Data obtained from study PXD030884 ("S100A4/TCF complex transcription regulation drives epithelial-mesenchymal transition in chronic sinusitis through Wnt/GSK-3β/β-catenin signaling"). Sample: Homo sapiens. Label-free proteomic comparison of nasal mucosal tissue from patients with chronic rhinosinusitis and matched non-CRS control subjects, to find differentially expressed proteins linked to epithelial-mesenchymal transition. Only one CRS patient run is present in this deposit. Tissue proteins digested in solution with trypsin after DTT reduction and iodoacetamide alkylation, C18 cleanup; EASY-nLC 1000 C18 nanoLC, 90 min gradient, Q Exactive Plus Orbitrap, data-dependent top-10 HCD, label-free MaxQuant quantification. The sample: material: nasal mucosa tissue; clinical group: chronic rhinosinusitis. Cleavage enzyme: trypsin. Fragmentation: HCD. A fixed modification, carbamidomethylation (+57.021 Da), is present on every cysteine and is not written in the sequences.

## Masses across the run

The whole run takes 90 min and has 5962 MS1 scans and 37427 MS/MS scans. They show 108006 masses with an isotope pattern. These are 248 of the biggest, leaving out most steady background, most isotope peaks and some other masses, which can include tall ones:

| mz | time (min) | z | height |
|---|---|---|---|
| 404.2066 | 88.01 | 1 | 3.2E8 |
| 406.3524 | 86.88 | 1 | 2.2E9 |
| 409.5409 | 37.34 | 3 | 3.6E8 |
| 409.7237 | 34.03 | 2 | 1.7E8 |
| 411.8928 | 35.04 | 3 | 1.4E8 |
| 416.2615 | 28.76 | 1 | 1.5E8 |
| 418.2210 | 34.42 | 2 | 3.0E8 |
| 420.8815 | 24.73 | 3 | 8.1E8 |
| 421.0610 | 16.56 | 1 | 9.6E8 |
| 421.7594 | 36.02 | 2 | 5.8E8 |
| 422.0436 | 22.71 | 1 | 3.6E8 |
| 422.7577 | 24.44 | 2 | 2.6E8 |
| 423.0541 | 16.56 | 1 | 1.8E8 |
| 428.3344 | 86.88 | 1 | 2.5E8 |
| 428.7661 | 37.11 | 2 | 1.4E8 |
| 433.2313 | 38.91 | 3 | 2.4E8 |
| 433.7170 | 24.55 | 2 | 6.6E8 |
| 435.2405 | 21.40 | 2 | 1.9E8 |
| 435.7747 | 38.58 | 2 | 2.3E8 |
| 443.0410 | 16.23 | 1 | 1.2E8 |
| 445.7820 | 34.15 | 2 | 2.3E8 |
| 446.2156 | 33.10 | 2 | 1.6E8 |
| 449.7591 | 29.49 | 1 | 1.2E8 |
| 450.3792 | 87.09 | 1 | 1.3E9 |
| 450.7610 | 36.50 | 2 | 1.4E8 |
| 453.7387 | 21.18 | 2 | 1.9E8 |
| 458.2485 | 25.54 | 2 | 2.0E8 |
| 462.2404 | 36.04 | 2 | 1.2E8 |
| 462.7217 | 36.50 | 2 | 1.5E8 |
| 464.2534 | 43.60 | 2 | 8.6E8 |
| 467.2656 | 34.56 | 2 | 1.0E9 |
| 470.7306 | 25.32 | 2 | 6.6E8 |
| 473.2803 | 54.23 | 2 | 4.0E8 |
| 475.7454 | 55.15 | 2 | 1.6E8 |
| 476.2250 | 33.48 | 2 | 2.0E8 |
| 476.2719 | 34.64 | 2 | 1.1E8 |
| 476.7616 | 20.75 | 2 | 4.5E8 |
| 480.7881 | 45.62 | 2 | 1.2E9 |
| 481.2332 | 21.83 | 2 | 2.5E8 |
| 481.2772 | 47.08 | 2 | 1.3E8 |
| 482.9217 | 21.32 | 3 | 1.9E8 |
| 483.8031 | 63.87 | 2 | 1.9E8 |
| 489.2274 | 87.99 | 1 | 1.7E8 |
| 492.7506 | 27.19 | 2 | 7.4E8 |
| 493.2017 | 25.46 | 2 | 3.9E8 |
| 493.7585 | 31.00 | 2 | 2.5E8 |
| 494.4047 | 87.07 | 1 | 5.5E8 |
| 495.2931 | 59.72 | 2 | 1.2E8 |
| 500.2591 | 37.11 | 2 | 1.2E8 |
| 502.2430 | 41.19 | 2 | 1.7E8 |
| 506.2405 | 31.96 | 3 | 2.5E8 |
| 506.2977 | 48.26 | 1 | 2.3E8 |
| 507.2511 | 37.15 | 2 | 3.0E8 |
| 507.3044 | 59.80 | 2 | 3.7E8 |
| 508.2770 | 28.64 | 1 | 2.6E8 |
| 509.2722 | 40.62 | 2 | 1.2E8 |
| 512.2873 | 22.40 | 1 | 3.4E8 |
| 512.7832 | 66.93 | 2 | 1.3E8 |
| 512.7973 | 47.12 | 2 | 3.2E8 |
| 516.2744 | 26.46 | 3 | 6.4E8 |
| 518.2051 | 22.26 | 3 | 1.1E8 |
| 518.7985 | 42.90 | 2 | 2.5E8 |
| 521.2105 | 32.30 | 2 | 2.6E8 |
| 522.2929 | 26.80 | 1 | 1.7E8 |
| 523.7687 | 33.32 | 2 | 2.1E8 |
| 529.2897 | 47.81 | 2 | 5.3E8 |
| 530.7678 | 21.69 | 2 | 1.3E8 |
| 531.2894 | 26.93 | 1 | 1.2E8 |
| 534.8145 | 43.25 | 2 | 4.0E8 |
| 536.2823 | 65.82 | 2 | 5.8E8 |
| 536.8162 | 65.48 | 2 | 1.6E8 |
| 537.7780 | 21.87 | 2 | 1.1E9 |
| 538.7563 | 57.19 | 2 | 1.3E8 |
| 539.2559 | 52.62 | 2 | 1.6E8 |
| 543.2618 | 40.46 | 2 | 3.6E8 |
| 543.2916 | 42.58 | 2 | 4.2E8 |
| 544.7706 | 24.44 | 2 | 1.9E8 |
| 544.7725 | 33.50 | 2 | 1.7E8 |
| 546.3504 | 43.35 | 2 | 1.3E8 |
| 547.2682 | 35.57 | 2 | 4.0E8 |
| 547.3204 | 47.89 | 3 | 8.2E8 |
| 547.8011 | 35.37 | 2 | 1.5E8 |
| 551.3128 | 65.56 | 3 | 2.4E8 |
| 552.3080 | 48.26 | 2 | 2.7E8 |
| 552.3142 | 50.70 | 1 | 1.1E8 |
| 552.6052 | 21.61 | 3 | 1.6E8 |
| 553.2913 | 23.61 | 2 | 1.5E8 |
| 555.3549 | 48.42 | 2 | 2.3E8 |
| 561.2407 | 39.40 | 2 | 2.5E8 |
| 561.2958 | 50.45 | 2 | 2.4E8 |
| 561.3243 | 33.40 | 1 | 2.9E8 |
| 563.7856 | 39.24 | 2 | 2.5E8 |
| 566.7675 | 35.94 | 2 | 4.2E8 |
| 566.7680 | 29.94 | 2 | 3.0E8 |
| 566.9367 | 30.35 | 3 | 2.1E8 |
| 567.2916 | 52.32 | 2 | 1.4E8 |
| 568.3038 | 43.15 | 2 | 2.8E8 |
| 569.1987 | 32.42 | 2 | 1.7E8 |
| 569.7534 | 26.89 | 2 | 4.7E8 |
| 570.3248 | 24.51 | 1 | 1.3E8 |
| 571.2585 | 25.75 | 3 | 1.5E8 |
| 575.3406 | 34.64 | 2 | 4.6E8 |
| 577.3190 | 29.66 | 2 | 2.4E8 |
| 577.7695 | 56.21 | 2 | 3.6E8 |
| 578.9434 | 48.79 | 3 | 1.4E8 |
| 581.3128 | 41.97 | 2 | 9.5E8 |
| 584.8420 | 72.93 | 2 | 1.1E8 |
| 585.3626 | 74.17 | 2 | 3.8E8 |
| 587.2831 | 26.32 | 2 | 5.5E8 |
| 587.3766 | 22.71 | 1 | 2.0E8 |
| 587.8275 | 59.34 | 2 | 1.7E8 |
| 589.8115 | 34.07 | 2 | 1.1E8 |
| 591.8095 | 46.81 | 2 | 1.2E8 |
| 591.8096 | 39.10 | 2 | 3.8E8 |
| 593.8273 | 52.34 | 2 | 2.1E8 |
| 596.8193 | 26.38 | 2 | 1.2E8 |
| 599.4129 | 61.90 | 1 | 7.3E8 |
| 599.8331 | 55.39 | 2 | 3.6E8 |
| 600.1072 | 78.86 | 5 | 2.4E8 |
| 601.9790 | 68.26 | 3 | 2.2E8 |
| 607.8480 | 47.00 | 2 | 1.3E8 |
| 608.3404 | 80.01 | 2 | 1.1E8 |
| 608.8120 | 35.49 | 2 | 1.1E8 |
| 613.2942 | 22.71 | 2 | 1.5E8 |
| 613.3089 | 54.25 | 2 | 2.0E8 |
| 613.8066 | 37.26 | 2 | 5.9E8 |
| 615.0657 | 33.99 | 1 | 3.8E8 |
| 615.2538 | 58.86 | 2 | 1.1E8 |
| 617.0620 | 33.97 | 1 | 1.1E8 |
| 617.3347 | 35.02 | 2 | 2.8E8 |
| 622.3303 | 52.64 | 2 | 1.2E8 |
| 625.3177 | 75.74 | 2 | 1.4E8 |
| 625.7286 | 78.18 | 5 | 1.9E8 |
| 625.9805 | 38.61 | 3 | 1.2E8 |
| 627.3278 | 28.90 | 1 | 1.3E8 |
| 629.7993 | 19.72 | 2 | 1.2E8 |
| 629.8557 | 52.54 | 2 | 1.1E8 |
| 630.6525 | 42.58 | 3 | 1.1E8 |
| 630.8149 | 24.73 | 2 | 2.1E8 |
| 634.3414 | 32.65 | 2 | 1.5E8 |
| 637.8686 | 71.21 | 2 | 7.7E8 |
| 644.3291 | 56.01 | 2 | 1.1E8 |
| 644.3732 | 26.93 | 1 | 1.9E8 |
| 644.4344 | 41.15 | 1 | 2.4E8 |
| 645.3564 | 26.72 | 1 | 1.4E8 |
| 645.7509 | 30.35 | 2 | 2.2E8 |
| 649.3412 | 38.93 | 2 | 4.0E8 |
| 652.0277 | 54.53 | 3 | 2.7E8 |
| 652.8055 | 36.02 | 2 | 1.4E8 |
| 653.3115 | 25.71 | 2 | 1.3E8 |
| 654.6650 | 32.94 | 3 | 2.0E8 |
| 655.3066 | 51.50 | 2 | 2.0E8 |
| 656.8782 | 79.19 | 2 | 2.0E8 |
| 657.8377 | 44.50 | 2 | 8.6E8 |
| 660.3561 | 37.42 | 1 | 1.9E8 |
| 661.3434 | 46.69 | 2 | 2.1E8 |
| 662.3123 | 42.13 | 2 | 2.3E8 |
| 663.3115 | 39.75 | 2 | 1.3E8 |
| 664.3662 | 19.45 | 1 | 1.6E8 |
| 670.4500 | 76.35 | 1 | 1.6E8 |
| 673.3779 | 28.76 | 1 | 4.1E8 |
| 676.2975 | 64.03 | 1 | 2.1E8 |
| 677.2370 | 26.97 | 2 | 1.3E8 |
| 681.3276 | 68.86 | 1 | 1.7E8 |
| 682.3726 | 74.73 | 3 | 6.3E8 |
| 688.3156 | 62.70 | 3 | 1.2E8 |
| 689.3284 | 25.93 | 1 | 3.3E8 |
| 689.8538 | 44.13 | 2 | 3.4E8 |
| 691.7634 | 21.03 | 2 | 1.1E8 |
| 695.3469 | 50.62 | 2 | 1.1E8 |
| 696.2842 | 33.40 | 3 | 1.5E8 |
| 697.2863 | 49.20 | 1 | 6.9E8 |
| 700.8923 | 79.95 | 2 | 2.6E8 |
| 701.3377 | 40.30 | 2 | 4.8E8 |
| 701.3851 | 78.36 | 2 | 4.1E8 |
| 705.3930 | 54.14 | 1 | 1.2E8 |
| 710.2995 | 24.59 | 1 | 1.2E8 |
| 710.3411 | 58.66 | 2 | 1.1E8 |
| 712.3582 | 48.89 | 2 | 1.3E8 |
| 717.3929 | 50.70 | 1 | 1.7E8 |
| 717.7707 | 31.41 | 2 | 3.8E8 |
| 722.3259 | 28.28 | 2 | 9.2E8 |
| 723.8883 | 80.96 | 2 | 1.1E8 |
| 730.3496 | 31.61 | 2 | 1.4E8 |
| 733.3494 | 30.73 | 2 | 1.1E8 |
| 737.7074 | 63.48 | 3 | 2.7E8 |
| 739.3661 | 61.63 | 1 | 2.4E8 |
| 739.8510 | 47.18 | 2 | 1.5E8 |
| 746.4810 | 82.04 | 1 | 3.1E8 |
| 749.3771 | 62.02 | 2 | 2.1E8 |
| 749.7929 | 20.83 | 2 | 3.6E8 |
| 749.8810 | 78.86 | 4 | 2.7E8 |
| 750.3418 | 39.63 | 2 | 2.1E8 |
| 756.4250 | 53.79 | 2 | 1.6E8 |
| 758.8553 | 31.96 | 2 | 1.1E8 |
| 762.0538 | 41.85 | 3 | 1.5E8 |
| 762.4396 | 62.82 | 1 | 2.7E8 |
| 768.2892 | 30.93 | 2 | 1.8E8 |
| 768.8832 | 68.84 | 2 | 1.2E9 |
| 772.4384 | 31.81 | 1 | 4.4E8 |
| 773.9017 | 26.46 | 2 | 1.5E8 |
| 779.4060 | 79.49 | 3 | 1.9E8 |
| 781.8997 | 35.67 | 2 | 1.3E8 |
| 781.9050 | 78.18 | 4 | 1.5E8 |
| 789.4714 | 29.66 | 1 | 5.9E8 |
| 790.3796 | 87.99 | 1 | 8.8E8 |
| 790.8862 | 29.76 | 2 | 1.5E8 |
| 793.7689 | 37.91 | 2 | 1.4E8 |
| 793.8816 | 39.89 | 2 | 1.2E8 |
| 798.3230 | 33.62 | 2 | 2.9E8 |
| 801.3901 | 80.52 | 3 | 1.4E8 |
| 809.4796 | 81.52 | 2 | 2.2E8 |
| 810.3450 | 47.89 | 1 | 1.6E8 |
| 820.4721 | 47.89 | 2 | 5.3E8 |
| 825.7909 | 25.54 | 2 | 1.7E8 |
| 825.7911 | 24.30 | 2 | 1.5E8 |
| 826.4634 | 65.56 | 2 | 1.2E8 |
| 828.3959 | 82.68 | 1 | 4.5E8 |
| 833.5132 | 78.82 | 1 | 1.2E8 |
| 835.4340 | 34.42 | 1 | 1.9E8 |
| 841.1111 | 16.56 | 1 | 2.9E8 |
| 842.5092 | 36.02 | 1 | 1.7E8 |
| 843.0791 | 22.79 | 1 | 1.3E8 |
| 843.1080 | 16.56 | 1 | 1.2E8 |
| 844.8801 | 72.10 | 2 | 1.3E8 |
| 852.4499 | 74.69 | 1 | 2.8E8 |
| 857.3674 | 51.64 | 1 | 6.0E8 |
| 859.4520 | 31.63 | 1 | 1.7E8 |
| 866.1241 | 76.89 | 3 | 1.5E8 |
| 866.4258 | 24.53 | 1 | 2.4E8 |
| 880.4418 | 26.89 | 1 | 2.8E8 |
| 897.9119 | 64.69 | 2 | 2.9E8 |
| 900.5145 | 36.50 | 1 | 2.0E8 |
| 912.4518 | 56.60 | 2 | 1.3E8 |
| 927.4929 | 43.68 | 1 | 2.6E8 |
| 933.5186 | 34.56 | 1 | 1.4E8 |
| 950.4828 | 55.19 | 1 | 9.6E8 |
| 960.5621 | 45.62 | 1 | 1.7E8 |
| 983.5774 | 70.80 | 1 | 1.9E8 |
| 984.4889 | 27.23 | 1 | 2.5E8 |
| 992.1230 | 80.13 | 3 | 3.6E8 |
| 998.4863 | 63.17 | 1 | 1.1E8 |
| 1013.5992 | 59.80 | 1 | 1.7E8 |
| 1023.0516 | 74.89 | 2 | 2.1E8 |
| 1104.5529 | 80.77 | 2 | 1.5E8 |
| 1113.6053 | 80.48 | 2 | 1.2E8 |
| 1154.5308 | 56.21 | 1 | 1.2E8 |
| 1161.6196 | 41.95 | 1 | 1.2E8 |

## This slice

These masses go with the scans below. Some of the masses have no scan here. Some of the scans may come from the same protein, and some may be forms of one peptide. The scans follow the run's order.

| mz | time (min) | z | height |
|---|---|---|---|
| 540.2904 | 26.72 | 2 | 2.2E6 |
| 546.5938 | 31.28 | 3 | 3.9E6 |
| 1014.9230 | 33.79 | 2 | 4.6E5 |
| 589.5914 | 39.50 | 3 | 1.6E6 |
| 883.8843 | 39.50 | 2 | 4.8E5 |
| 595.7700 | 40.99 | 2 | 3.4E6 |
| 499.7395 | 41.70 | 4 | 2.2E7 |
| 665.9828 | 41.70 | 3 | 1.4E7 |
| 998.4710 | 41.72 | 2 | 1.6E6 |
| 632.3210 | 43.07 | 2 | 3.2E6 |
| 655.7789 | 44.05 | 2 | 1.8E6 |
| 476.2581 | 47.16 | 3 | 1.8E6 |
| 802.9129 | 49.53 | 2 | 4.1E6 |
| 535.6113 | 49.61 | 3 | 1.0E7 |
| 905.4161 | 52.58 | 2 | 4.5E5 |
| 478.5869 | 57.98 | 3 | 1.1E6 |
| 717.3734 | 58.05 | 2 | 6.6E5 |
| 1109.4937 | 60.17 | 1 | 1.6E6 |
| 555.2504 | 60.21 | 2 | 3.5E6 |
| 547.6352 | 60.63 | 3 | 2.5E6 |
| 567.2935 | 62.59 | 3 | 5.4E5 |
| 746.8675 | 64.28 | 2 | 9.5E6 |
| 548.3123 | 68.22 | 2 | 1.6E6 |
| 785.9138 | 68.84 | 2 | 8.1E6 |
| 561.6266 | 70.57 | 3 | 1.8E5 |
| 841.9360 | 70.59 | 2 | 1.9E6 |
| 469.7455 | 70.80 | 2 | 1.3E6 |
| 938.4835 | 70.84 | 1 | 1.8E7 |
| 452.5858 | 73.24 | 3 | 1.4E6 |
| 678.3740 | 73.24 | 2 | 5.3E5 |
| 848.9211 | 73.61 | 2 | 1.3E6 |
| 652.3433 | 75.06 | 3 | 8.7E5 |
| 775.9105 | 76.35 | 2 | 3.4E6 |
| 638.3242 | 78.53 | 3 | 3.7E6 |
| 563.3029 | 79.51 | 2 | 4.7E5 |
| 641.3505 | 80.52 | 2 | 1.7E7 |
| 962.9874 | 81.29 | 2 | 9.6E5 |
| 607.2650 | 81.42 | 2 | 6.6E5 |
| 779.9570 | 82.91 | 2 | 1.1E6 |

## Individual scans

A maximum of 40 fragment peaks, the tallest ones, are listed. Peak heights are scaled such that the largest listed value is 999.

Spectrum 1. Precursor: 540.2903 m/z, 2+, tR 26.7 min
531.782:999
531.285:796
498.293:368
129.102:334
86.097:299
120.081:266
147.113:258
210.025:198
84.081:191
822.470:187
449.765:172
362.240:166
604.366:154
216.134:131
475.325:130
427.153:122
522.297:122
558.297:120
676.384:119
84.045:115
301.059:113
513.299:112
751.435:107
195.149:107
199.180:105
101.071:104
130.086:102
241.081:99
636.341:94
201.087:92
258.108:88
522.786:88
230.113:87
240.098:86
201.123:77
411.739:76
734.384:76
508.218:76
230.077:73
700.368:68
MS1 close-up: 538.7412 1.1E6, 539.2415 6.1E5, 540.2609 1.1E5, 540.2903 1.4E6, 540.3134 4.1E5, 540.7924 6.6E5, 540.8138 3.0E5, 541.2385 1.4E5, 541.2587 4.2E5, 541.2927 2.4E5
Peaks accounted for:
147.113 → y1
362.240 → y3
475.325 → y4
604.366 → y5
751.435 → y6
822.470 → y7
411.739 → y7++
258.108 → b2
129.102 → y1-H2O
130.086 → y1-NH3
240.098 → b2-H2O
241.081 → b2-NH3
101.071 → a1
230.113 → a2
531.285 → precursor-H2O++
531.782 → precursor-NH3++
201.087 → int EA
201.123 → int IS
216.134 → int SK
84.045 → immonium E-H2O
84.081 → immonium K-NH3
86.097 → immonium L/I
120.081 → immonium F
Top hit: QEAFEISKK
Probability: 99%
Source protein: 14-3-3 protein zeta/delta (YWHAZ, P63104) (or a close relative)

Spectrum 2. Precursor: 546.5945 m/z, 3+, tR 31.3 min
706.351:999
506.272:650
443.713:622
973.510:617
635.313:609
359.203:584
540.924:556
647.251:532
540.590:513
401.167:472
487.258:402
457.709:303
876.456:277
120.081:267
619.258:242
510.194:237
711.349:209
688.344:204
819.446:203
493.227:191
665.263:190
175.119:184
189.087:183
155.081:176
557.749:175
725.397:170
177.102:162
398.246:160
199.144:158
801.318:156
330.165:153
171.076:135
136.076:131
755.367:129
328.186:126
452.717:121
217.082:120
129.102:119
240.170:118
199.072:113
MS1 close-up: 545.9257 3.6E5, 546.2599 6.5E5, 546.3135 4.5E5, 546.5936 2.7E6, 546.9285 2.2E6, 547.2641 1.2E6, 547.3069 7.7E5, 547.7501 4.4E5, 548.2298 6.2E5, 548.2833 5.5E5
Peaks accounted for:
175.119 → y1
359.203 → y3
506.272 → y4
635.313 → y5
706.351 → y6
876.456 → y8
973.510 → y9
487.258 → y9++
711.349 → y13++
217.082 → b2
665.263 → b6
688.344 → y6-H2O
199.072 → b2-H2O
510.194 → b5-H2O
647.251 → b6-H2O
401.167 → b8-H2O++
457.709 → b9-H2O++
493.227 → b10-H2O++
557.749 → b11-H2O++
189.087 → a2
540.590 → precursor-H2O+++
540.924 → precursor-NH3+++
155.081 → int PG
120.081 → immonium F
Top hit: ESSSHHPGIAEFPSR
Probability: 99%
Source protein: Fibrinogen alpha chain (FGA, P02671)

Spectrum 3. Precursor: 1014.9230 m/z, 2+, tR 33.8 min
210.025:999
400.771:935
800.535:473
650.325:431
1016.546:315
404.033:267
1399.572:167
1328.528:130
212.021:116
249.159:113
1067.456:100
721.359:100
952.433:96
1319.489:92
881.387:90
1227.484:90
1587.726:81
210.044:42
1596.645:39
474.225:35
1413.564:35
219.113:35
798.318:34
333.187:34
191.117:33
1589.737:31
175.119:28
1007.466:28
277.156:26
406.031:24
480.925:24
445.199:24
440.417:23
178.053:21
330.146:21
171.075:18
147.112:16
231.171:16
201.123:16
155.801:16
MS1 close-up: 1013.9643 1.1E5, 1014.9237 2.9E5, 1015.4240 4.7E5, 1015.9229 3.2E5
Peaks accounted for:
175.119 → y1
333.187 → y3
650.325 → y6
721.359 → y7
881.387 → y8
952.433 → y9
1067.456 → y10
1227.484 → y11
1328.528 → y12
1399.572 → y13
445.199 → b4
201.123 → a2
Top hit: LDTDGQATCDACAPGYTGR
Probability: 99%
Source protein: Basement membrane-specific heparan sulfate proteoglycan core protein (HSPG2, P98160)

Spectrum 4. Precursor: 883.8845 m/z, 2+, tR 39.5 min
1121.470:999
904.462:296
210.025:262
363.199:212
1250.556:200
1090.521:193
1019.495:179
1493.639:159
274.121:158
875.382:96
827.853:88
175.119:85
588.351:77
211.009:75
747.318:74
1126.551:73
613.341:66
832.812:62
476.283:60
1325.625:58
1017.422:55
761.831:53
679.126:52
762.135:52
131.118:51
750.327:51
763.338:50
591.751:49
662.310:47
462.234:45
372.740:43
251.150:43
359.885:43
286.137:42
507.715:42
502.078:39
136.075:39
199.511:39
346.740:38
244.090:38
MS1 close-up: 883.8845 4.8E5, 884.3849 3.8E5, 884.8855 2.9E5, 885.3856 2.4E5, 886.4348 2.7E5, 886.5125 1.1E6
Peaks accounted for:
175.119 → y1
363.199 → y3
476.283 → y4
613.341 → y5
904.462 → y8
1019.495 → y9
1090.521 → y10
1250.556 → y11
1493.639 → y13
747.318 → y13++
274.121 → b2
244.090 → int NE
251.150 → int HL
Top hit: LCNECADGSFHLSTR
Probability: 99%
Source protein: Basement membrane-specific heparan sulfate proteoglycan core protein (HSPG2, P98160)

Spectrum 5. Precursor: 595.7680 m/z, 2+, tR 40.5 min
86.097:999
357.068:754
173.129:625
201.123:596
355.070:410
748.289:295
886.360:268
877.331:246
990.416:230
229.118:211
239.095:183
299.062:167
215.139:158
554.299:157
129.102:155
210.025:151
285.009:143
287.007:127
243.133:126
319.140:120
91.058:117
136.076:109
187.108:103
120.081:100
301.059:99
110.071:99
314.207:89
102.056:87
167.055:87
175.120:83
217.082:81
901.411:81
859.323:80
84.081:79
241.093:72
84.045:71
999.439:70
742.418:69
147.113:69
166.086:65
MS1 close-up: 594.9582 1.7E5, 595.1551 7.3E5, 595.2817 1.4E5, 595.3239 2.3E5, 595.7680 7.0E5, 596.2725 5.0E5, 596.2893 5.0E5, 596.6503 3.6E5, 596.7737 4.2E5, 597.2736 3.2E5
Peaks accounted for:
319.140 → y2
748.289 → y6
877.331 → y7
990.416 → y8
201.123 → b2
314.207 → b3
859.323 → y7-H2O
173.129 → a2
215.139 → int LE-CO
243.133 → int LE
84.045 → immonium E-H2O
86.097 → immonium L/I
102.056 → immonium E
110.071 → immonium H
136.076 → immonium Y
Top hit: SLLEGQEDHY
Probability: 65%
Could also be: other 35%
Source protein: Keratin, type I cytoskeletal 19 (KRT19, P08727) (or a close relative), if the peptide is right

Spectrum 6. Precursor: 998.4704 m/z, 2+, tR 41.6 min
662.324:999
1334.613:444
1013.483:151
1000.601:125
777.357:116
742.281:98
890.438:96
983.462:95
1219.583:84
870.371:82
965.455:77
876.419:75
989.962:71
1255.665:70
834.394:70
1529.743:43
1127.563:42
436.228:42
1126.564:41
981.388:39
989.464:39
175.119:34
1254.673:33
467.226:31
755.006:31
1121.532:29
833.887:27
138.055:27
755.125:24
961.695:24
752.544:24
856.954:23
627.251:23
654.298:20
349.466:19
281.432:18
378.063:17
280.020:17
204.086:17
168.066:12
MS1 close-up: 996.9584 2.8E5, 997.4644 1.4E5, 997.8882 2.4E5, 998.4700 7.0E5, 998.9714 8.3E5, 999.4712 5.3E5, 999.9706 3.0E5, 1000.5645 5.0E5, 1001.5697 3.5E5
Peaks accounted for:
175.119 → y1
436.228 → y3
662.324 → y5
777.357 → y6
876.419 → y7
1013.483 → y8
1126.564 → y9
1254.673 → y10
1529.743 → y12
833.887 → y13++
890.438 → y14++
467.226 → b4
627.251 → b5
742.281 → b6
870.371 → b7
983.462 → b8
1219.583 → b10
1334.613 → b11
965.455 → b8-H2O
989.464 → precursor-H2O++
989.962 → precursor-NH3++
1127.563 → y9 13C
Top hit: SELHCDKLHVDPENFR
Probability: 99%
Source protein: Hemoglobin subunit beta (HBB, P68871) (or a close relative)

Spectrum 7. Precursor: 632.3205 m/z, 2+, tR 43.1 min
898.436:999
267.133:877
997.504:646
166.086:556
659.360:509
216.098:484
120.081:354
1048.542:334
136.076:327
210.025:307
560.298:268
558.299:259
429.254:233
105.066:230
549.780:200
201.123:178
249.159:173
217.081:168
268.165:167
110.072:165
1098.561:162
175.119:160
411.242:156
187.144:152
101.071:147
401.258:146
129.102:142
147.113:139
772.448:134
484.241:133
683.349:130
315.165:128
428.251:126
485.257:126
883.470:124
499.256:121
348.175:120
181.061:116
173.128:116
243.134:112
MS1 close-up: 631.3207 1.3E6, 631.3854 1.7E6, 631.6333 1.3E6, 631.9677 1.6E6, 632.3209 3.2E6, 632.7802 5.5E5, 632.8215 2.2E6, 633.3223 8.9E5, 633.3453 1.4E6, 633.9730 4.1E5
Peaks accounted for:
166.086 → y1
267.133 → y2
1048.542 → y10
216.098 → b2
558.299 → b5
898.436 → b9
997.504 → b10
499.256 → b10++
1098.561 → b11
549.780 → b11++
348.175 → b7-NH3++
173.128 → int VT-CO
201.123 → int VT
315.165 → int QSV
101.071 → immonium Q
120.081 → immonium F
Top hit: SQSVRPGADVTF
Probability: 80%
Could also be: other 20%
Source protein: Basement membrane-specific heparan sulfate proteoglycan core protein (HSPG2, P98160), if the peptide is right

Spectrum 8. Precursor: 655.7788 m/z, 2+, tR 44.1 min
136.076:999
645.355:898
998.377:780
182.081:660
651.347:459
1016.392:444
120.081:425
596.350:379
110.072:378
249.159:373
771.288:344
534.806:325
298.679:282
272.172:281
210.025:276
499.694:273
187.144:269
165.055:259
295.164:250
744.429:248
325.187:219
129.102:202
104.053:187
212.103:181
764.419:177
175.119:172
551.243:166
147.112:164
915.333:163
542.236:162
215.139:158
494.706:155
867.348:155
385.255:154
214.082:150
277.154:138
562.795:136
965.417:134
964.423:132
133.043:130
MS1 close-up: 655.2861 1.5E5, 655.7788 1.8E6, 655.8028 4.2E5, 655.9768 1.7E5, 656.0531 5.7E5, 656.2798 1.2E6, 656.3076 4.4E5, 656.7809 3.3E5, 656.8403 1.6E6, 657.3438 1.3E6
Peaks accounted for:
182.081 → y1
295.164 → y2
771.288 → b7
915.333 → b9
1016.392 → b10
277.154 → y2-H2O
998.377 → b10-H2O
499.694 → b10-H2O++
104.053 → immonium M
110.072 → immonium H
133.043 → immonium C(cam)
136.076 → immonium Y
Top hit: MDCHGGISGTIY
Probability: 85%
Could also be: other 15%
Source protein: Glutathione peroxidase 3 (GPX3, P22352)

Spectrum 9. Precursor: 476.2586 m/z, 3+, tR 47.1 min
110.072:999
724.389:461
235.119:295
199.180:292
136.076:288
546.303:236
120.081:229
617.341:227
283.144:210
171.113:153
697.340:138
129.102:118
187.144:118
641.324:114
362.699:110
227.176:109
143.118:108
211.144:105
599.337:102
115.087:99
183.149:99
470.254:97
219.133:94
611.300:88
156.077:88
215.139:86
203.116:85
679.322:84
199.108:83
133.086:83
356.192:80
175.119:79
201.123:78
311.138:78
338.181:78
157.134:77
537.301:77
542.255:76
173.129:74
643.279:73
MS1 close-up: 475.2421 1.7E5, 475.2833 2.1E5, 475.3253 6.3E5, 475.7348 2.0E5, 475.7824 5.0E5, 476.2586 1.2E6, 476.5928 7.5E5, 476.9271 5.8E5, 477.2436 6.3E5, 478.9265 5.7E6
Peaks accounted for:
219.133 → y2
356.192 → y3
697.340 → y6
235.119 → b2
546.303 → b5
617.341 → b6
201.123 → y2-H2O
338.181 → y3-H2O
537.301 → y10-H2O++
470.254 → precursor-H2O+++
143.118 → int LG-CO
171.113 → int LG
183.149 → int PL-CO
199.108 → int PT
211.144 → int PL
110.072 → immonium H
120.081 → immonium F
Top hit: HPTPLALGHFHTV
Probability: 99%
Source protein: Basement membrane-specific heparan sulfate proteoglycan core protein (HSPG2, P98160)

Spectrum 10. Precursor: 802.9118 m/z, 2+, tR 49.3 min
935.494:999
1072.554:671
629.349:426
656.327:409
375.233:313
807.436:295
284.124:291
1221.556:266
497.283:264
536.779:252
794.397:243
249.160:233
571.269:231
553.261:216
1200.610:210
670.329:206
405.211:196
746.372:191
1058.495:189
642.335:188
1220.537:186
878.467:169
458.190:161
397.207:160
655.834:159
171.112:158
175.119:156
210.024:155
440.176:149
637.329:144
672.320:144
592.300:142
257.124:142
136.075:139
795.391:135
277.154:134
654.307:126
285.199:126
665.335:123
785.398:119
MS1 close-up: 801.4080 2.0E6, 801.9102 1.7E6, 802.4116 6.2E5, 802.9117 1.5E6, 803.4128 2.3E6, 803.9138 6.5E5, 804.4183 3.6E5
Peaks accounted for:
175.119 → y1
375.233 → y3
637.329 → y5
807.436 → y7
878.467 → y8
935.494 → y9
1072.554 → y10
536.779 → y10++
1200.610 → y11
746.372 → y13++
277.154 → b2
405.211 → b3
670.329 → b5
665.335 → b12++
592.300 → y11-NH3++
655.834 → y12-H2O++
656.327 → b12-H2O++
249.160 → a2
642.335 → a5
794.397 → precursor-NH3++
171.112 → int GL
257.124 → int QQ
136.075 → immonium Y
Top hit: LYQQHGAGLFDVTR
Probability: 99%
Source protein: Tripeptidyl-peptidase 1 (TPP1, O14773)

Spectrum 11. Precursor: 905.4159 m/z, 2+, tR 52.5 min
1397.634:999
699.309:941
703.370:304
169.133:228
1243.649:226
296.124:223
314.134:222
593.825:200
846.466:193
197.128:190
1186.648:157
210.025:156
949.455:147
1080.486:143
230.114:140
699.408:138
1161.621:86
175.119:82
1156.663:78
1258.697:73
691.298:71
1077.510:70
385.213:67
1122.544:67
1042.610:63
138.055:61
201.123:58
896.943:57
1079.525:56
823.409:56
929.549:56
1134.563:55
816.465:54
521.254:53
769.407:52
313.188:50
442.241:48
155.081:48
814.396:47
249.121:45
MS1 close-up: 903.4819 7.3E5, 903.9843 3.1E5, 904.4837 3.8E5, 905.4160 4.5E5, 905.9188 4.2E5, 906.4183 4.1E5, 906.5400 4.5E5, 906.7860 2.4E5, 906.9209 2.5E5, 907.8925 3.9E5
Peaks accounted for:
175.119 → y1
521.254 → y4
949.455 → y8
1080.486 → y9
1397.634 → y12
699.309 → y12++
314.134 → b3
296.124 → b3-H2O
155.081 → int PG
169.133 → int PV-CO
197.128 → int PV
201.123 → int TV
Top hit: DTPVPGYMNNTVNTMR
Probability: 90%
Source protein: Glycogen phosphorylase, liver form (PYGL, P06737)

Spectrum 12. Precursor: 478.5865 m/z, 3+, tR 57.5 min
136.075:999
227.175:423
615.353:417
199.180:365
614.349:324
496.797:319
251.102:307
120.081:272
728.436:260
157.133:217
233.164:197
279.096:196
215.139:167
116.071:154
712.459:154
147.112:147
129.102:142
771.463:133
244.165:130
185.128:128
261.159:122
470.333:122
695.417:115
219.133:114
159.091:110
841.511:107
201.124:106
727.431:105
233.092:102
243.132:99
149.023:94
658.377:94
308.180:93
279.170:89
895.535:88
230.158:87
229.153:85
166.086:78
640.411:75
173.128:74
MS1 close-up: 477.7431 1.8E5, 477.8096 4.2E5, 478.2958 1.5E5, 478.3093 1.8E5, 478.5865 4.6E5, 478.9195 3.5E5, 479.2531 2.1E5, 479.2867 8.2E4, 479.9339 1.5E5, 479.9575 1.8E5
Peaks accounted for:
147.112 → y1
244.165 → y4++
695.417 → y6
895.535 → y8
496.797 → y9++
279.096 → b2
129.102 → y1-H2O
251.102 → a2
136.075 → immonium Y
Top hit: YDYPSIAHLVQK
Probability: 99%
Source protein: Integrin beta-1 (ITGB1, P05556)

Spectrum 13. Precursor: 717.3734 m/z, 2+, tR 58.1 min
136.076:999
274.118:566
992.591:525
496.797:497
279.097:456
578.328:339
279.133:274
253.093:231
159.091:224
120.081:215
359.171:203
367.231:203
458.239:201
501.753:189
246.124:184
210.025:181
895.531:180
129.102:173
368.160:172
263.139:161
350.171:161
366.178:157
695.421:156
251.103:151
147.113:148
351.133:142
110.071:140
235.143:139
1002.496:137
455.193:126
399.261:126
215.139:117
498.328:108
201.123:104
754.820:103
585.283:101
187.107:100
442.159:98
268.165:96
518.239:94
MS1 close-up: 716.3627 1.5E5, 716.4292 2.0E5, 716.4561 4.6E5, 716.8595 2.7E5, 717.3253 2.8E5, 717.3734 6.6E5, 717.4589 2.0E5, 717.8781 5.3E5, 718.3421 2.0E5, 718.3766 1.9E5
The same neutral mass as scan 12, at another charge. The peaks in common include scan 12's b2, y1, y6, y8 and y9++.
Peaks accounted for:
147.113 → y1
695.421 → y6
895.531 → y8
992.591 → y9
496.797 → y9++
578.328 → y10++
279.097 → b2
442.159 → b3
129.102 → y1-H2O
251.103 → a2
201.123 → int SI
110.071 → immonium H
136.076 → immonium Y
Top hit: YDYPSIAHLVQK
Probability: 75%
Could also be: other 25%
Source protein: Integrin beta-1 (ITGB1, P05556), if the peptide is right

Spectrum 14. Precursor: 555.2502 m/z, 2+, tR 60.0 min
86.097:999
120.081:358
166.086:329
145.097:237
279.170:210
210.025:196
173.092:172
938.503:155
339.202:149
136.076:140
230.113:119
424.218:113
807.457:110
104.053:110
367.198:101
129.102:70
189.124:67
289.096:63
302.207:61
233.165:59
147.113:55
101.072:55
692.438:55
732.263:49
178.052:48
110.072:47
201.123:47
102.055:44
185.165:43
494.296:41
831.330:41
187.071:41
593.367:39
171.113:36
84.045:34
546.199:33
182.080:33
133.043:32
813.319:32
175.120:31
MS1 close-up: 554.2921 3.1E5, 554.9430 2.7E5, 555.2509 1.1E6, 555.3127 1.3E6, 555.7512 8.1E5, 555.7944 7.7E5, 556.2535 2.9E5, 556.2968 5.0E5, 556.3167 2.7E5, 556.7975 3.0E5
Peaks accounted for:
166.086 → y1
279.170 → y2
187.071 → b2
546.199 → b5
732.263 → b7
831.330 → b8
813.319 → b8-H2O
289.096 → int CQ
84.045 → immonium E-H2O
86.097 → immonium L/I
101.072 → immonium Q
102.055 → immonium E
120.081 → immonium F
133.043 → immonium C(cam)
Top hit: GECQAEGVLF
Probability: 99%
Source protein: Hemopexin (HPX, P02790)

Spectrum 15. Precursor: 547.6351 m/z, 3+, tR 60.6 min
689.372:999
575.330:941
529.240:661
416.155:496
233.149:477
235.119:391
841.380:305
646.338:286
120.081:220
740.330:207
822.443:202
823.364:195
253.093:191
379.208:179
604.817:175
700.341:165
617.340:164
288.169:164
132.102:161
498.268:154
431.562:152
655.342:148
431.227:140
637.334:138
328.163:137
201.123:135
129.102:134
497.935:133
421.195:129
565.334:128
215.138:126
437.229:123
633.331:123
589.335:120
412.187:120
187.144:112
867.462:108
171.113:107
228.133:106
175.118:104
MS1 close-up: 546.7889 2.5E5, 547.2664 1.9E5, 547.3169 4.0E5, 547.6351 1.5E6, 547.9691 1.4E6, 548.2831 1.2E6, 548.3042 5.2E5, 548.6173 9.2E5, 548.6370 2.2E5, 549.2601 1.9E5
Peaks accounted for:
132.102 → y1
233.149 → y2
235.119 → b2
617.340 → b6
604.817 → b11++
655.342 → b12++
215.138 → y2-H2O
646.338 → b12-H2O++
379.208 → int ALGH
120.081 → immonium F
Top hit: HPTPLALGHFHTVTL
Probability: 90%
Source protein: Basement membrane-specific heparan sulfate proteoglycan core protein (HSPG2, P98160)

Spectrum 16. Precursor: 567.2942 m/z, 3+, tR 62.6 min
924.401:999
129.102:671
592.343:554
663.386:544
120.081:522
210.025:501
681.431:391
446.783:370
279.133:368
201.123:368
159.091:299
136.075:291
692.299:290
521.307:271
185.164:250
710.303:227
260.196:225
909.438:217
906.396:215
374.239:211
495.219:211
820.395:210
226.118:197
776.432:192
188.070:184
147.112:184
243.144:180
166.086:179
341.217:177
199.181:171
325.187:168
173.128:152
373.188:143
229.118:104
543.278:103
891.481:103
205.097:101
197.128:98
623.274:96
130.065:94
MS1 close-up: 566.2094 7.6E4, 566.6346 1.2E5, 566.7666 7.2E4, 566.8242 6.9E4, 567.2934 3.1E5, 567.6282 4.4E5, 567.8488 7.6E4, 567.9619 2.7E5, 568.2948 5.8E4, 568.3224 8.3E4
Peaks accounted for:
260.196 → y2
374.239 → y3
521.307 → y4
592.343 → y5
663.386 → y6
891.481 → y8
495.219 → b4
623.274 → b5
710.303 → b6
924.401 → b8
692.299 → b6-H2O
906.396 → b8-H2O
201.123 → int DI-CO
229.118 → int DI
243.144 → int NK
120.081 → immonium F
Top hit: EEHVQSVDIAAFNKI
Probability: 99%
Source protein: Elongation factor 1-delta (EEF1D, P29692)

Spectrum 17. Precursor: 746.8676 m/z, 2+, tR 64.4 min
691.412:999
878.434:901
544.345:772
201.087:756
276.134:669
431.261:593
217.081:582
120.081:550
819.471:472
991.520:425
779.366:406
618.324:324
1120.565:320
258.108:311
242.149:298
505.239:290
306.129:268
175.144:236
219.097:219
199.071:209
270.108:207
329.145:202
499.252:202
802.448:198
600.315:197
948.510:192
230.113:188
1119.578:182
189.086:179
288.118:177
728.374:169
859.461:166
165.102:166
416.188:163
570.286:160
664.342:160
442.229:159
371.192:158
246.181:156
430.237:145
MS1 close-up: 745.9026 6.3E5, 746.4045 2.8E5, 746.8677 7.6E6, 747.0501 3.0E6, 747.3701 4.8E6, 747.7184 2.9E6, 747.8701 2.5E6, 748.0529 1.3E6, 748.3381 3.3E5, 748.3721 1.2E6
Peaks accounted for:
219.097 → y2
306.129 → y3
276.134 → b2
505.239 → b5
618.324 → b6
859.461 → b9
201.087 → y2-H2O
288.118 → y3-H2O
416.188 → b4-H2O
600.315 → b6-H2O
728.374 → b8-H2O
230.113 → int SAA
242.149 → int AIG
329.145 → int QEA
371.192 → int LQE
442.229 → int ALQE
120.081 → immonium F
Top hit: FQSAAIGALQEASEA
Probability: 90%
Source protein: Histone H3.3 (H3-3A, P84243) (or a close relative)

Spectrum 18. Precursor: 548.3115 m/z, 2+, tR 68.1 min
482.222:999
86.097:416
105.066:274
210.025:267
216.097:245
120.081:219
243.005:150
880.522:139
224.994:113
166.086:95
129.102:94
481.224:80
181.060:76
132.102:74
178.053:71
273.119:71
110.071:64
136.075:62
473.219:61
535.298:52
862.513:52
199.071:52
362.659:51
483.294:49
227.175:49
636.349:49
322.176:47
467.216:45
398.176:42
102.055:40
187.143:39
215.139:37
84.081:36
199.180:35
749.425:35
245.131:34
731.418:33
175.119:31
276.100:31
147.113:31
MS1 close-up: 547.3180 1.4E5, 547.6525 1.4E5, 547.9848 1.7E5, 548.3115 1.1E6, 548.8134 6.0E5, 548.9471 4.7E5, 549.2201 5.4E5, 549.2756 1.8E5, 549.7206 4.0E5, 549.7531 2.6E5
Peaks accounted for:
132.102 → y1
483.294 → y4
880.522 → y8
216.097 → b2
273.119 → b3
227.175 → y2-H2O
862.513 → y8-H2O
199.071 → b2-NH3
86.097 → immonium L/I
110.071 → immonium H
Top hit: SQGLNLHTLL
Probability: 70%
Could also be: other 30%
Source protein: Basement membrane-specific heparan sulfate proteoglycan core protein (HSPG2, P98160), if the peptide is right

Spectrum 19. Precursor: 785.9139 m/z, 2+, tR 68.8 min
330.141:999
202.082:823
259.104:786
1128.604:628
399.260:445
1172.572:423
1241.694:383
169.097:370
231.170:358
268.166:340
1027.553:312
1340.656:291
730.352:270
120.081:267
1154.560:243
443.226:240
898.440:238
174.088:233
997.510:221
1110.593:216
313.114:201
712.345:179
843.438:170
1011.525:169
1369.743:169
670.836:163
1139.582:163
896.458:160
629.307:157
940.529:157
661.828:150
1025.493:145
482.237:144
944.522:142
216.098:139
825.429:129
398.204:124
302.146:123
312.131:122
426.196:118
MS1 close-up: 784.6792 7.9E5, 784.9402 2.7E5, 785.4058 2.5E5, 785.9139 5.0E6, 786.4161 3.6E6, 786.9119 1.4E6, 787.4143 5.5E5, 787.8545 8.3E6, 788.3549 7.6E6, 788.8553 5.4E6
Peaks accounted for:
1241.694 → y10
1369.743 → y11
202.082 → b2
330.141 → b3
443.226 → b4
1027.553 → b9
1128.604 → b10
997.510 → y8-H2O
312.131 → b3-H2O
313.114 → b3-NH3
426.196 → b4-NH3
896.458 → b8-H2O
1110.593 → b10-H2O
174.088 → a2
302.146 → a3
Top hit: SNQLLQVMLTMHR
Probability: 90%
Source protein: RAS guanyl-releasing protein 1 (RASGRP1, O95267)

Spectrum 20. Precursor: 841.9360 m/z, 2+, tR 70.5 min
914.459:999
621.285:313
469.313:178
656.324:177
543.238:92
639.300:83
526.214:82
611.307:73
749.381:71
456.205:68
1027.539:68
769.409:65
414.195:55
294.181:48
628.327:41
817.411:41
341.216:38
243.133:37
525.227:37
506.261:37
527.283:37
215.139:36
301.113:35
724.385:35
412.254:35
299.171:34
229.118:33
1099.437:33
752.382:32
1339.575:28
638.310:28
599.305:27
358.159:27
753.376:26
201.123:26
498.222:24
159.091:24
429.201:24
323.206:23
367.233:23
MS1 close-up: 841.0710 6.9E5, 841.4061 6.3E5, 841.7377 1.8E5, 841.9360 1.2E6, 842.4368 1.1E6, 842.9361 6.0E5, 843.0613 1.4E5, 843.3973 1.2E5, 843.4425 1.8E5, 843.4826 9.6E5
Peaks accounted for:
294.181 → y2
621.285 → y5
817.411 → y7
914.459 → y8
1027.539 → y9
243.133 → b2
358.159 → b3
429.201 → b4
543.238 → b5
656.324 → b6
769.409 → b7
525.227 → b5-H2O
526.214 → b5-NH3
638.310 → b6-H2O
639.300 → b6-NH3
752.382 → b7-NH3
215.139 → a2
628.327 → a6
299.171 → int ANL
301.113 → int DAN
341.216 → int NLI
412.254 → int ANLI
414.195 → int DANL
456.205 → int PDDK
506.261 → int PPVPD
Top hit: IEDANLIPPVPDDKF
Probability: 99%
Source protein: Thrombospondin-1 (THBS1, P07996)

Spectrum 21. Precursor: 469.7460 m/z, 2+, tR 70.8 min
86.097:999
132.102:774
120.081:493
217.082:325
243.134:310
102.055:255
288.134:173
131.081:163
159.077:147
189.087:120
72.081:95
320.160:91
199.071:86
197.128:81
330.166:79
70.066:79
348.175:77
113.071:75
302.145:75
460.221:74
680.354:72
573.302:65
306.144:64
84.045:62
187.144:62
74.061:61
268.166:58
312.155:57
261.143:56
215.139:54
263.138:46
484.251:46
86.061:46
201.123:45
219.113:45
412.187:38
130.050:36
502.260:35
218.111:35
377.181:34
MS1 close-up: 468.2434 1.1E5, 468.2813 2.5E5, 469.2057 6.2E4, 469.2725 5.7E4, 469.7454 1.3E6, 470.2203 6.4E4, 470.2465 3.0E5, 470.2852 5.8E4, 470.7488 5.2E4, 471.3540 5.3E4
Peaks accounted for:
132.102 → y1
261.143 → y2
348.175 → y3
159.077 → b2
306.144 → b3
377.181 → b4
243.134 → y2-H2O
330.166 → y3-H2O
288.134 → b3-H2O
460.221 → b5-H2O
573.302 → b6-H2O
131.081 → a2
187.144 → int TL-CO
189.087 → int SE-CO
197.128 → int TL-H2O
199.071 → int SE-H2O
201.123 → int LS
215.139 → int TL
217.082 → int SE
219.113 → int FA
320.160 → int TFA
74.061 → immonium T
84.045 → immonium E-H2O
86.097 → immonium L/I
102.055 → immonium E
120.081 → immonium F
Top hit: GTFATLSEL
Probability: 99%
Source protein: Hemoglobin subunit beta (HBB, P68871) (or a close relative)

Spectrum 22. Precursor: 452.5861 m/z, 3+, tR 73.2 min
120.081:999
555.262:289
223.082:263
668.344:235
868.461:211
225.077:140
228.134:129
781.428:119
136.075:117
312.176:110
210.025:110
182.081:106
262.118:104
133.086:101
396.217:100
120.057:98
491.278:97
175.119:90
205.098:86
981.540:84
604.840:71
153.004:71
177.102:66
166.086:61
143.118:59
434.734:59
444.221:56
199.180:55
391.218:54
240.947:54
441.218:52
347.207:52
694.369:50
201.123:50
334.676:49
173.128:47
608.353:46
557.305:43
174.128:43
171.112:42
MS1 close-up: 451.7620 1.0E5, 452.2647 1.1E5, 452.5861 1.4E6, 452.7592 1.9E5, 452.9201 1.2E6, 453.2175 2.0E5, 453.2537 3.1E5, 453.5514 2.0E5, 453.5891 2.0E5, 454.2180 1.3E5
Peaks accounted for:
175.119 → y1
312.176 → y2
441.218 → y3
555.262 → y4
668.344 → y5
334.676 → y5++
781.428 → y6
391.218 → y6++
868.461 → y7
434.734 → y7++
981.540 → y8
491.278 → y8++
604.840 → y11++
205.098 → b2
262.118 → b3
557.305 → b6-H2O
177.102 → a2
143.118 → int GI-CO
171.112 → int GI
173.128 → int LS-CO
201.123 → int LS
228.134 → int IN
120.081 → immonium F
Top hit: FGGILSLINEHR
Probability: 99%
Source protein: Tripeptidyl-peptidase 1 (TPP1, O14773)

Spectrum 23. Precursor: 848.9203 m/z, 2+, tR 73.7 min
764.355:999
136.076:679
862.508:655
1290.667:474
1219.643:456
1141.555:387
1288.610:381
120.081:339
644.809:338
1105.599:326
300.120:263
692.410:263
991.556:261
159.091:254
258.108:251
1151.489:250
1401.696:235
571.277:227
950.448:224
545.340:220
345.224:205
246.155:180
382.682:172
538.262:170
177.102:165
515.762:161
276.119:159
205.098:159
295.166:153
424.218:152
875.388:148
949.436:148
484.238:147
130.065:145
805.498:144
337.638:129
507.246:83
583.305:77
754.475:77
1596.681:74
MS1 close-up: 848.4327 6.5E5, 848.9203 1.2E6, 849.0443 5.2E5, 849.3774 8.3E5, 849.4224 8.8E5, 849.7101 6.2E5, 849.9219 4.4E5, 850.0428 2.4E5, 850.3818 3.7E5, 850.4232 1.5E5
Peaks accounted for:
246.155 → y2
345.224 → y3
545.340 → y5
692.410 → y6
805.498 → y7
862.508 → y8
991.556 → y9
1105.599 → y10
1219.643 → y11
1290.667 → y12
276.119 → b3
258.108 → b3-H2O
120.081 → immonium F
Top hit: SSTMANNEGLFSLVAR
Probability: 99%
Source protein: Nicotinamide N-methyltransferase (NNMT, P40261)

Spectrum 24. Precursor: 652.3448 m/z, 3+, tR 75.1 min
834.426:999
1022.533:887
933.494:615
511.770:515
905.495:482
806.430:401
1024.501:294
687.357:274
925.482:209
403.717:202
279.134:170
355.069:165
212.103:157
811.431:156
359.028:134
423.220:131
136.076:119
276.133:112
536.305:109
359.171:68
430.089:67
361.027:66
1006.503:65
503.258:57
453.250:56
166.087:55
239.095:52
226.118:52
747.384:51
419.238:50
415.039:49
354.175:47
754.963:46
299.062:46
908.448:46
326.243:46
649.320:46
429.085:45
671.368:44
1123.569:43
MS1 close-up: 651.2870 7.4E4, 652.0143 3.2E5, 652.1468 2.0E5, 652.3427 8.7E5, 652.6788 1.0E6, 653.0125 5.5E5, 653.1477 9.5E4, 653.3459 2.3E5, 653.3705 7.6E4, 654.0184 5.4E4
Peaks accounted for:
423.220 → y3
536.305 → y4
811.431 → y6
925.482 → y7
1022.533 → y8
511.770 → y8++
419.238 → b3
687.357 → b7
834.426 → b8
933.494 → b9
908.448 → y7-NH3
503.258 → y8-NH3++
806.430 → a8
905.495 → a9
212.103 → int PN
276.133 → int FQ
359.171 → int PNF
747.384 → int PNFQLF
136.076 → immonium Y
Top hit: YVRPGGGFVPNFQLFEK
Probability: 99%
Source protein: Glutathione peroxidase 3 (GPX3, P22352)

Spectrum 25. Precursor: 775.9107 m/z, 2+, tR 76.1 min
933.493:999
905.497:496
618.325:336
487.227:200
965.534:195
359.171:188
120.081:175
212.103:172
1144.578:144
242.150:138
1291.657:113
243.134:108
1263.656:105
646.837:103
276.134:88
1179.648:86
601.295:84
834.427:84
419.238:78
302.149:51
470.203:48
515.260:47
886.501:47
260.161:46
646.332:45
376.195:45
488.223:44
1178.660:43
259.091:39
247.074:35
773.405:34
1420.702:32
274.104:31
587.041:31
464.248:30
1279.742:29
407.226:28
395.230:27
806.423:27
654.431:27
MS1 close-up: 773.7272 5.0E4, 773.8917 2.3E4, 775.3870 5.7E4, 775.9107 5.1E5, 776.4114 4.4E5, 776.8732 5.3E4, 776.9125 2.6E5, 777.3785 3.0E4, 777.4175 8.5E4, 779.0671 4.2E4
Against scan 24, this peptide measures about 404.21 Da lighter. The peaks in common include scan 24's b3, b8 and b9. Moved by the same mass: scan 24's y6 to 407.226 (y3 here), y8 to 618.325 (y5 here).
Peaks accounted for:
260.161 → y2
407.226 → y3
618.325 → y5
419.238 → b3
834.427 → b8
933.493 → b9
1144.578 → b11
1291.657 → b12
646.332 → b12++
242.150 → y2-H2O
243.134 → y2-NH3
601.295 → y5-NH3
905.497 → a9
1263.656 → a12
212.103 → int PN
276.134 → int FQ
359.171 → int PNF
487.227 → int PNFQ
515.260 → int PGGGFV
120.081 → immonium F
Top hit: YVRPGGGFVPNFQL
Probability: 90%
Source protein: Glutathione peroxidase 3 (GPX3, P22352)

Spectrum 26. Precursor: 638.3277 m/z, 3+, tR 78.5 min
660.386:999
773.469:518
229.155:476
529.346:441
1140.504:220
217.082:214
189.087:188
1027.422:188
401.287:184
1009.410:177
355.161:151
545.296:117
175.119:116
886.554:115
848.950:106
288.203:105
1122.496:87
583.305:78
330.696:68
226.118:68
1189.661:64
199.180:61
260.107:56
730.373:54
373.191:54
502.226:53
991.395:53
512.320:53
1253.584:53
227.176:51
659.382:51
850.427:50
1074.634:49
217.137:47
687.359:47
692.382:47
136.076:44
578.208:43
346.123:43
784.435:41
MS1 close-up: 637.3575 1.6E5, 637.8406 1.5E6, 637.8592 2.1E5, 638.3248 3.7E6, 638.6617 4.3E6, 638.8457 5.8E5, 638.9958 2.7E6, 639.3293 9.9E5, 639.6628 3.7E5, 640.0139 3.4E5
Peaks accounted for:
175.119 → y1
288.203 → y2
401.287 → y3
529.346 → y4
660.386 → y5
330.696 → y5++
773.469 → y6
886.554 → y7
1074.634 → y9
1189.661 → y10
659.382 → y11++
784.435 → y13++
848.950 → y14++
217.082 → b2
346.123 → b3
1027.422 → b9
1140.504 → b10
1253.584 → b11
512.320 → y4-NH3
578.208 → b5-H2O
1009.410 → b9-H2O
1122.496 → b10-H2O
189.087 → a2
199.180 → int LI-CO
227.176 → int LI
260.107 → int MQ
373.191 → int IMQ
136.076 → immonium Y
Top hit: SEESYKDSTLIMQLLR
Probability: 99%
Source protein: 14-3-3 protein zeta/delta (YWHAZ, P63104) (or a close relative)

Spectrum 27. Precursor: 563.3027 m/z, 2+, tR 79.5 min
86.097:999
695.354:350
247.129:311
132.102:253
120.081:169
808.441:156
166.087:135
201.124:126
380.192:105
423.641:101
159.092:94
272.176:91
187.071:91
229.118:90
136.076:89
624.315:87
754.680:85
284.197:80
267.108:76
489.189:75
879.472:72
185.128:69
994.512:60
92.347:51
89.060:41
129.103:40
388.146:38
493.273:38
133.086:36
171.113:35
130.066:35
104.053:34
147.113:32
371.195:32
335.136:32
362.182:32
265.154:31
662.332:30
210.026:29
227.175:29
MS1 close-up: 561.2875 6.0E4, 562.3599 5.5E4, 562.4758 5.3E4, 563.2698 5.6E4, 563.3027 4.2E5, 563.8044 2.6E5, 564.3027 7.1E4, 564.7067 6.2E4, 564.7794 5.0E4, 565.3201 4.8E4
Peaks accounted for:
132.102 → y1
247.129 → y2
267.108 → b2
380.192 → b3
493.273 → b4
624.315 → b5
695.354 → b6
808.441 → b7
879.472 → b8
994.512 → b9
229.118 → y2-H2O
362.182 → b3-H2O
185.128 → int AL
187.071 → int AD
227.175 → int LL
371.195 → int ALAD
86.097 → immonium L/I
104.053 → immonium M
Top hit: EHLLMALADL
Probability: 98%
Source protein: Basement membrane-specific heparan sulfate proteoglycan core protein (HSPG2, P98160)

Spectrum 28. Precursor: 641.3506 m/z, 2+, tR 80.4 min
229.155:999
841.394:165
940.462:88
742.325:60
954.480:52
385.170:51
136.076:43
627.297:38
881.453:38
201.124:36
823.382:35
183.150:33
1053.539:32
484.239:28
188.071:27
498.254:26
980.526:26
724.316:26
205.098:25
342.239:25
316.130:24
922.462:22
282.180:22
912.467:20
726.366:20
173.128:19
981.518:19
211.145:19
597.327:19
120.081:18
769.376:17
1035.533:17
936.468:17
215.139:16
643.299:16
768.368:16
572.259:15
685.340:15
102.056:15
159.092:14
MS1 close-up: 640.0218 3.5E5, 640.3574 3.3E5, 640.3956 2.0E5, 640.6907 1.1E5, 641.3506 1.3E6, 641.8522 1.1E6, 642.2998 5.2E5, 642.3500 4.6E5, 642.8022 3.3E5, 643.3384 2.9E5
Peaks accounted for:
229.155 → y2
342.239 → y3
940.462 → b8
1053.539 → b9
211.145 → y2-H2O
922.462 → b8-H2O
1035.533 → b9-H2O
912.467 → a8
Top hit: KTRHNSTDLPL
Probability: 60%
Could also be: other 40%
Source protein: Fibroblast growth factor receptor substrate 3 (FRS3, O43559), if the peptide is right

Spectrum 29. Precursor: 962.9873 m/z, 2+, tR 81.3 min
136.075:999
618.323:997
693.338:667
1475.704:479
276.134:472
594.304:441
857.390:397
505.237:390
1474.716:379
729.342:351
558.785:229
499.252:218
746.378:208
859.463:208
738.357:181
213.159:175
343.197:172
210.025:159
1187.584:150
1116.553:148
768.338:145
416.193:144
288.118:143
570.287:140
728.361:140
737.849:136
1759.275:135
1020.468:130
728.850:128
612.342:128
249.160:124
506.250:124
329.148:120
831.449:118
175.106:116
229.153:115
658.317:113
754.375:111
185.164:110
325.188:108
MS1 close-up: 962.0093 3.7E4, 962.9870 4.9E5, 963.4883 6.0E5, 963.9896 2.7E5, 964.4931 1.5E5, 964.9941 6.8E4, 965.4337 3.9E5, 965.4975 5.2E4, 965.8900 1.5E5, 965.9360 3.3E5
Against scan 17, the neutral mass is about 432.24 Da heavier. Shared peaks include that scan's b2, b5, b6 and b9. Moved by the same mass: that scan's y3 to 738.357 (y7 here).
Peaks accounted for:
175.106 → y2
738.357 → y7
276.134 → b2
505.237 → b5
618.323 → b6
746.378 → b8
859.463 → b9
1116.553 → b11
1187.584 → b12
1474.716 → b15
416.193 → b4-H2O
658.317 → b7-NH3
728.361 → b8-H2O
729.342 → b8-NH3
185.164 → int LV-CO
213.159 → int LV
288.118 → int EAS
343.197 → int SAAI
136.075 → immonium Y
Top hit: FQSAAIGALQEASEAYLVG
Probability: 99%
Source protein: Histone H3.3 (H3-3A, P84243)

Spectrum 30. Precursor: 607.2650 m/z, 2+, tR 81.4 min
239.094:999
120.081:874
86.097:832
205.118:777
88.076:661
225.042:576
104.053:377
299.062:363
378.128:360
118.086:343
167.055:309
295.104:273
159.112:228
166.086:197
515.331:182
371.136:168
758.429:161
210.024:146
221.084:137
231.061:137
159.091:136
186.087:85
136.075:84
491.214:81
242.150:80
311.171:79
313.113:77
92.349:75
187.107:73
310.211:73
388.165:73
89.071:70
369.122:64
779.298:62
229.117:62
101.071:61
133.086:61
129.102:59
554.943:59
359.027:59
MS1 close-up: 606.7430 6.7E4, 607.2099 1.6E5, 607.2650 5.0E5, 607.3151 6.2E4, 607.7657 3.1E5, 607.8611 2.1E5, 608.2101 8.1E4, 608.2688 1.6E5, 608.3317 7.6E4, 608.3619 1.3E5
Peaks accounted for:
118.086 → y1
205.118 → y2
231.061 → b2
378.128 → b3
491.214 → b4
779.298 → b6
187.107 → y2-H2O
242.150 → int IQ
388.165 → int QCV
86.097 → immonium L/I
101.071 → immonium Q
104.053 → immonium M
120.081 → immonium F
Top hit: DDFIQCVMSV
Probability: 99%
Source protein: Sorcin (SRI, P30626)

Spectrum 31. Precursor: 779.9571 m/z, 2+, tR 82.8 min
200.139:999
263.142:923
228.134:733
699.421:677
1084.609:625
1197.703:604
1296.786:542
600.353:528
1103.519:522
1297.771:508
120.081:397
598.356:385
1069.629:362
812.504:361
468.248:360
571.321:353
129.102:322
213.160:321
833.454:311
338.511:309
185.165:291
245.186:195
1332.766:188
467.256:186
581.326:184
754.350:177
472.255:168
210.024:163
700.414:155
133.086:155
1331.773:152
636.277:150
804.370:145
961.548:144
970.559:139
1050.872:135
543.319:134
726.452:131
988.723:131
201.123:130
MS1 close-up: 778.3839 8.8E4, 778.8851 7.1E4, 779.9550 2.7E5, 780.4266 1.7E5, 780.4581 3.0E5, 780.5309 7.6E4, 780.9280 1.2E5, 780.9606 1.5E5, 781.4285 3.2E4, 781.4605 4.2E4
Peaks accounted for:
263.142 → y2
833.454 → y8
961.548 → y9
1331.773 → y13
228.134 → b2
598.356 → b6
726.452 → b7
1084.609 → b11
1197.703 → b12
1296.786 → b13
467.256 → b5-H2O
468.248 → b5-NH3
581.326 → b6-NH3
200.139 → a2
185.165 → int LV-CO
201.123 → int SL
213.160 → int LV
472.255 → int PGGFL
571.321 → int PGGFLV
120.081 → immonium F
1332.766 → y13 13C
Top hit: NLGSLLKPGGFLVIM
Probability: 80%
Could also be: other 20%
Source protein: Nicotinamide N-methyltransferase (NNMT, P40261), if the peptide is right

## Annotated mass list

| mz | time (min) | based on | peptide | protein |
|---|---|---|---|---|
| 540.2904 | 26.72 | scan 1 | QEAFEISKK | YWHAZ (or a close relative) |
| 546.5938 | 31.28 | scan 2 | ESSSHHPGIAEFPSR | FGA |
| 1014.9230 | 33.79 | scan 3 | LDTDGQATCDACAPGYTGR | HSPG2 |
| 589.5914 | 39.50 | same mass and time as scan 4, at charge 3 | LCNECADGSFHLSTR | HSPG2 |
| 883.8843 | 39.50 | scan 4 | LCNECADGSFHLSTR | HSPG2 |
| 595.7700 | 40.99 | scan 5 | SLLEGQEDHY (uncertain) | KRT19 (or a close relative), if the peptide is right |
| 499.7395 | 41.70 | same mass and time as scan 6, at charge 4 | SELHCDKLHVDPENFR | HBB (or a close relative) |
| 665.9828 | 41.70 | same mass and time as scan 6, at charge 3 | SELHCDKLHVDPENFR | HBB (or a close relative) |
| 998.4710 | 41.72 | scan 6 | SELHCDKLHVDPENFR | HBB (or a close relative) |
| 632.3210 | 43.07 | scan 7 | SQSVRPGADVTF (uncertain) | HSPG2, if the peptide is right |
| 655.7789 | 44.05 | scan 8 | MDCHGGISGTIY | GPX3 |
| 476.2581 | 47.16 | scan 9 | HPTPLALGHFHTV | HSPG2 |
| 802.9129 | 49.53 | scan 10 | LYQQHGAGLFDVTR | TPP1 |
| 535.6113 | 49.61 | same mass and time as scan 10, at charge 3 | LYQQHGAGLFDVTR | TPP1 |
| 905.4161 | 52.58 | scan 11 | DTPVPGYMNNTVNTMR | PYGL |
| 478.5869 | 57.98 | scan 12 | YDYPSIAHLVQK | ITGB1 |
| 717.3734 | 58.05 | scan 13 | YDYPSIAHLVQK (uncertain) | ITGB1, if the peptide is right |
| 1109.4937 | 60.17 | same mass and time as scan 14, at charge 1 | GECQAEGVLF | HPX |
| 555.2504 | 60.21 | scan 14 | GECQAEGVLF | HPX |
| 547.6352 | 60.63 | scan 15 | HPTPLALGHFHTVTL | HSPG2 |
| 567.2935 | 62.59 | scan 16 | EEHVQSVDIAAFNKI | EEF1D |
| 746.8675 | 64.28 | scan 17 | FQSAAIGALQEASEA | H3-3A (or a close relative) |
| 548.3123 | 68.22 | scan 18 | SQGLNLHTLL (uncertain) | HSPG2, if the peptide is right |
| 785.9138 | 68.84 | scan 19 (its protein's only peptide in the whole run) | SNQLLQVMLTMHR | RASGRP1 (rests on one peptide) |
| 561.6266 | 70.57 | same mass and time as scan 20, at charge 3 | IEDANLIPPVPDDKF | THBS1 |
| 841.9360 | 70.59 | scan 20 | IEDANLIPPVPDDKF | THBS1 |
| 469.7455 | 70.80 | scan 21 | GTFATLSEL | HBB (or a close relative) |
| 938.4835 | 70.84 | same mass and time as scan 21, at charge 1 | GTFATLSEL | HBB (or a close relative) |
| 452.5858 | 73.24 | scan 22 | FGGILSLINEHR | TPP1 |
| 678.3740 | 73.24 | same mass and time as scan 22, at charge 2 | FGGILSLINEHR | TPP1 |
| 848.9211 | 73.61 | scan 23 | SSTMANNEGLFSLVAR | NNMT |
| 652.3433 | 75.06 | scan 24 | YVRPGGGFVPNFQLFEK | GPX3 |
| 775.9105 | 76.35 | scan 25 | YVRPGGGFVPNFQL | GPX3 |
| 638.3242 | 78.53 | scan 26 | SEESYKDSTLIMQLLR | YWHAZ (or a close relative) |
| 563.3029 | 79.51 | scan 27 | EHLLMALADL | HSPG2 |
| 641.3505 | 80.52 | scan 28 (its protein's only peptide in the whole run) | KTRHNSTDLPL (uncertain) | FRS3, if the peptide is right (rests on one peptide) |
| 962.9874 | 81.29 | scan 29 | FQSAAIGALQEASEAYLVG | H3-3A |
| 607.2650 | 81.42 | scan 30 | DDFIQCVMSV | SRI |
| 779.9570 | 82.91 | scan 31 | NLGSLLKPGGFLVIM (uncertain) | NNMT, if the peptide is right |

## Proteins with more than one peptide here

- Scans 1 and 26: 2 peptides of 14-3-3 protein zeta/delta (YWHAZ, P63104). These scans cover residues 150-158 and 207-222 of its 245 residues. Each could also come from a close relative.
- Scans 3, 4, 9, 15 and 27: 5 peptides of Basement membrane-specific heparan sulfate proteoglycan core protein (HSPG2, P98160). These scans cover residues 831-849, 902-916, 1479-1488 and 3748-3762 of its 4391 residues. Scans 7 and 18 may belong here too.
- Scans 6 and 21: 2 peptides of Hemoglobin subunit beta (HBB, P68871). These scans cover residues 84-105 of its 147 residues. 1 of the peptides could also come from a close relative.
- Scans 8, 24 and 25: 3 peptides of Glutathione peroxidase 3 (GPX3, P22352). These scans cover residues 30-41 and 121-137 of its 226 residues.
- Scans 10 and 22: 2 peptides of Tripeptidyl-peptidase 1 (TPP1, O14773). These scans cover residues 481-492 and 507-520 of its 563 residues.
- Scans 17 and 29: 2 peptides of Histone H3.3 (H3-3A, P84243). These scans cover residues 85-103 of its 136 residues. 1 of the peptides could also come from a close relative.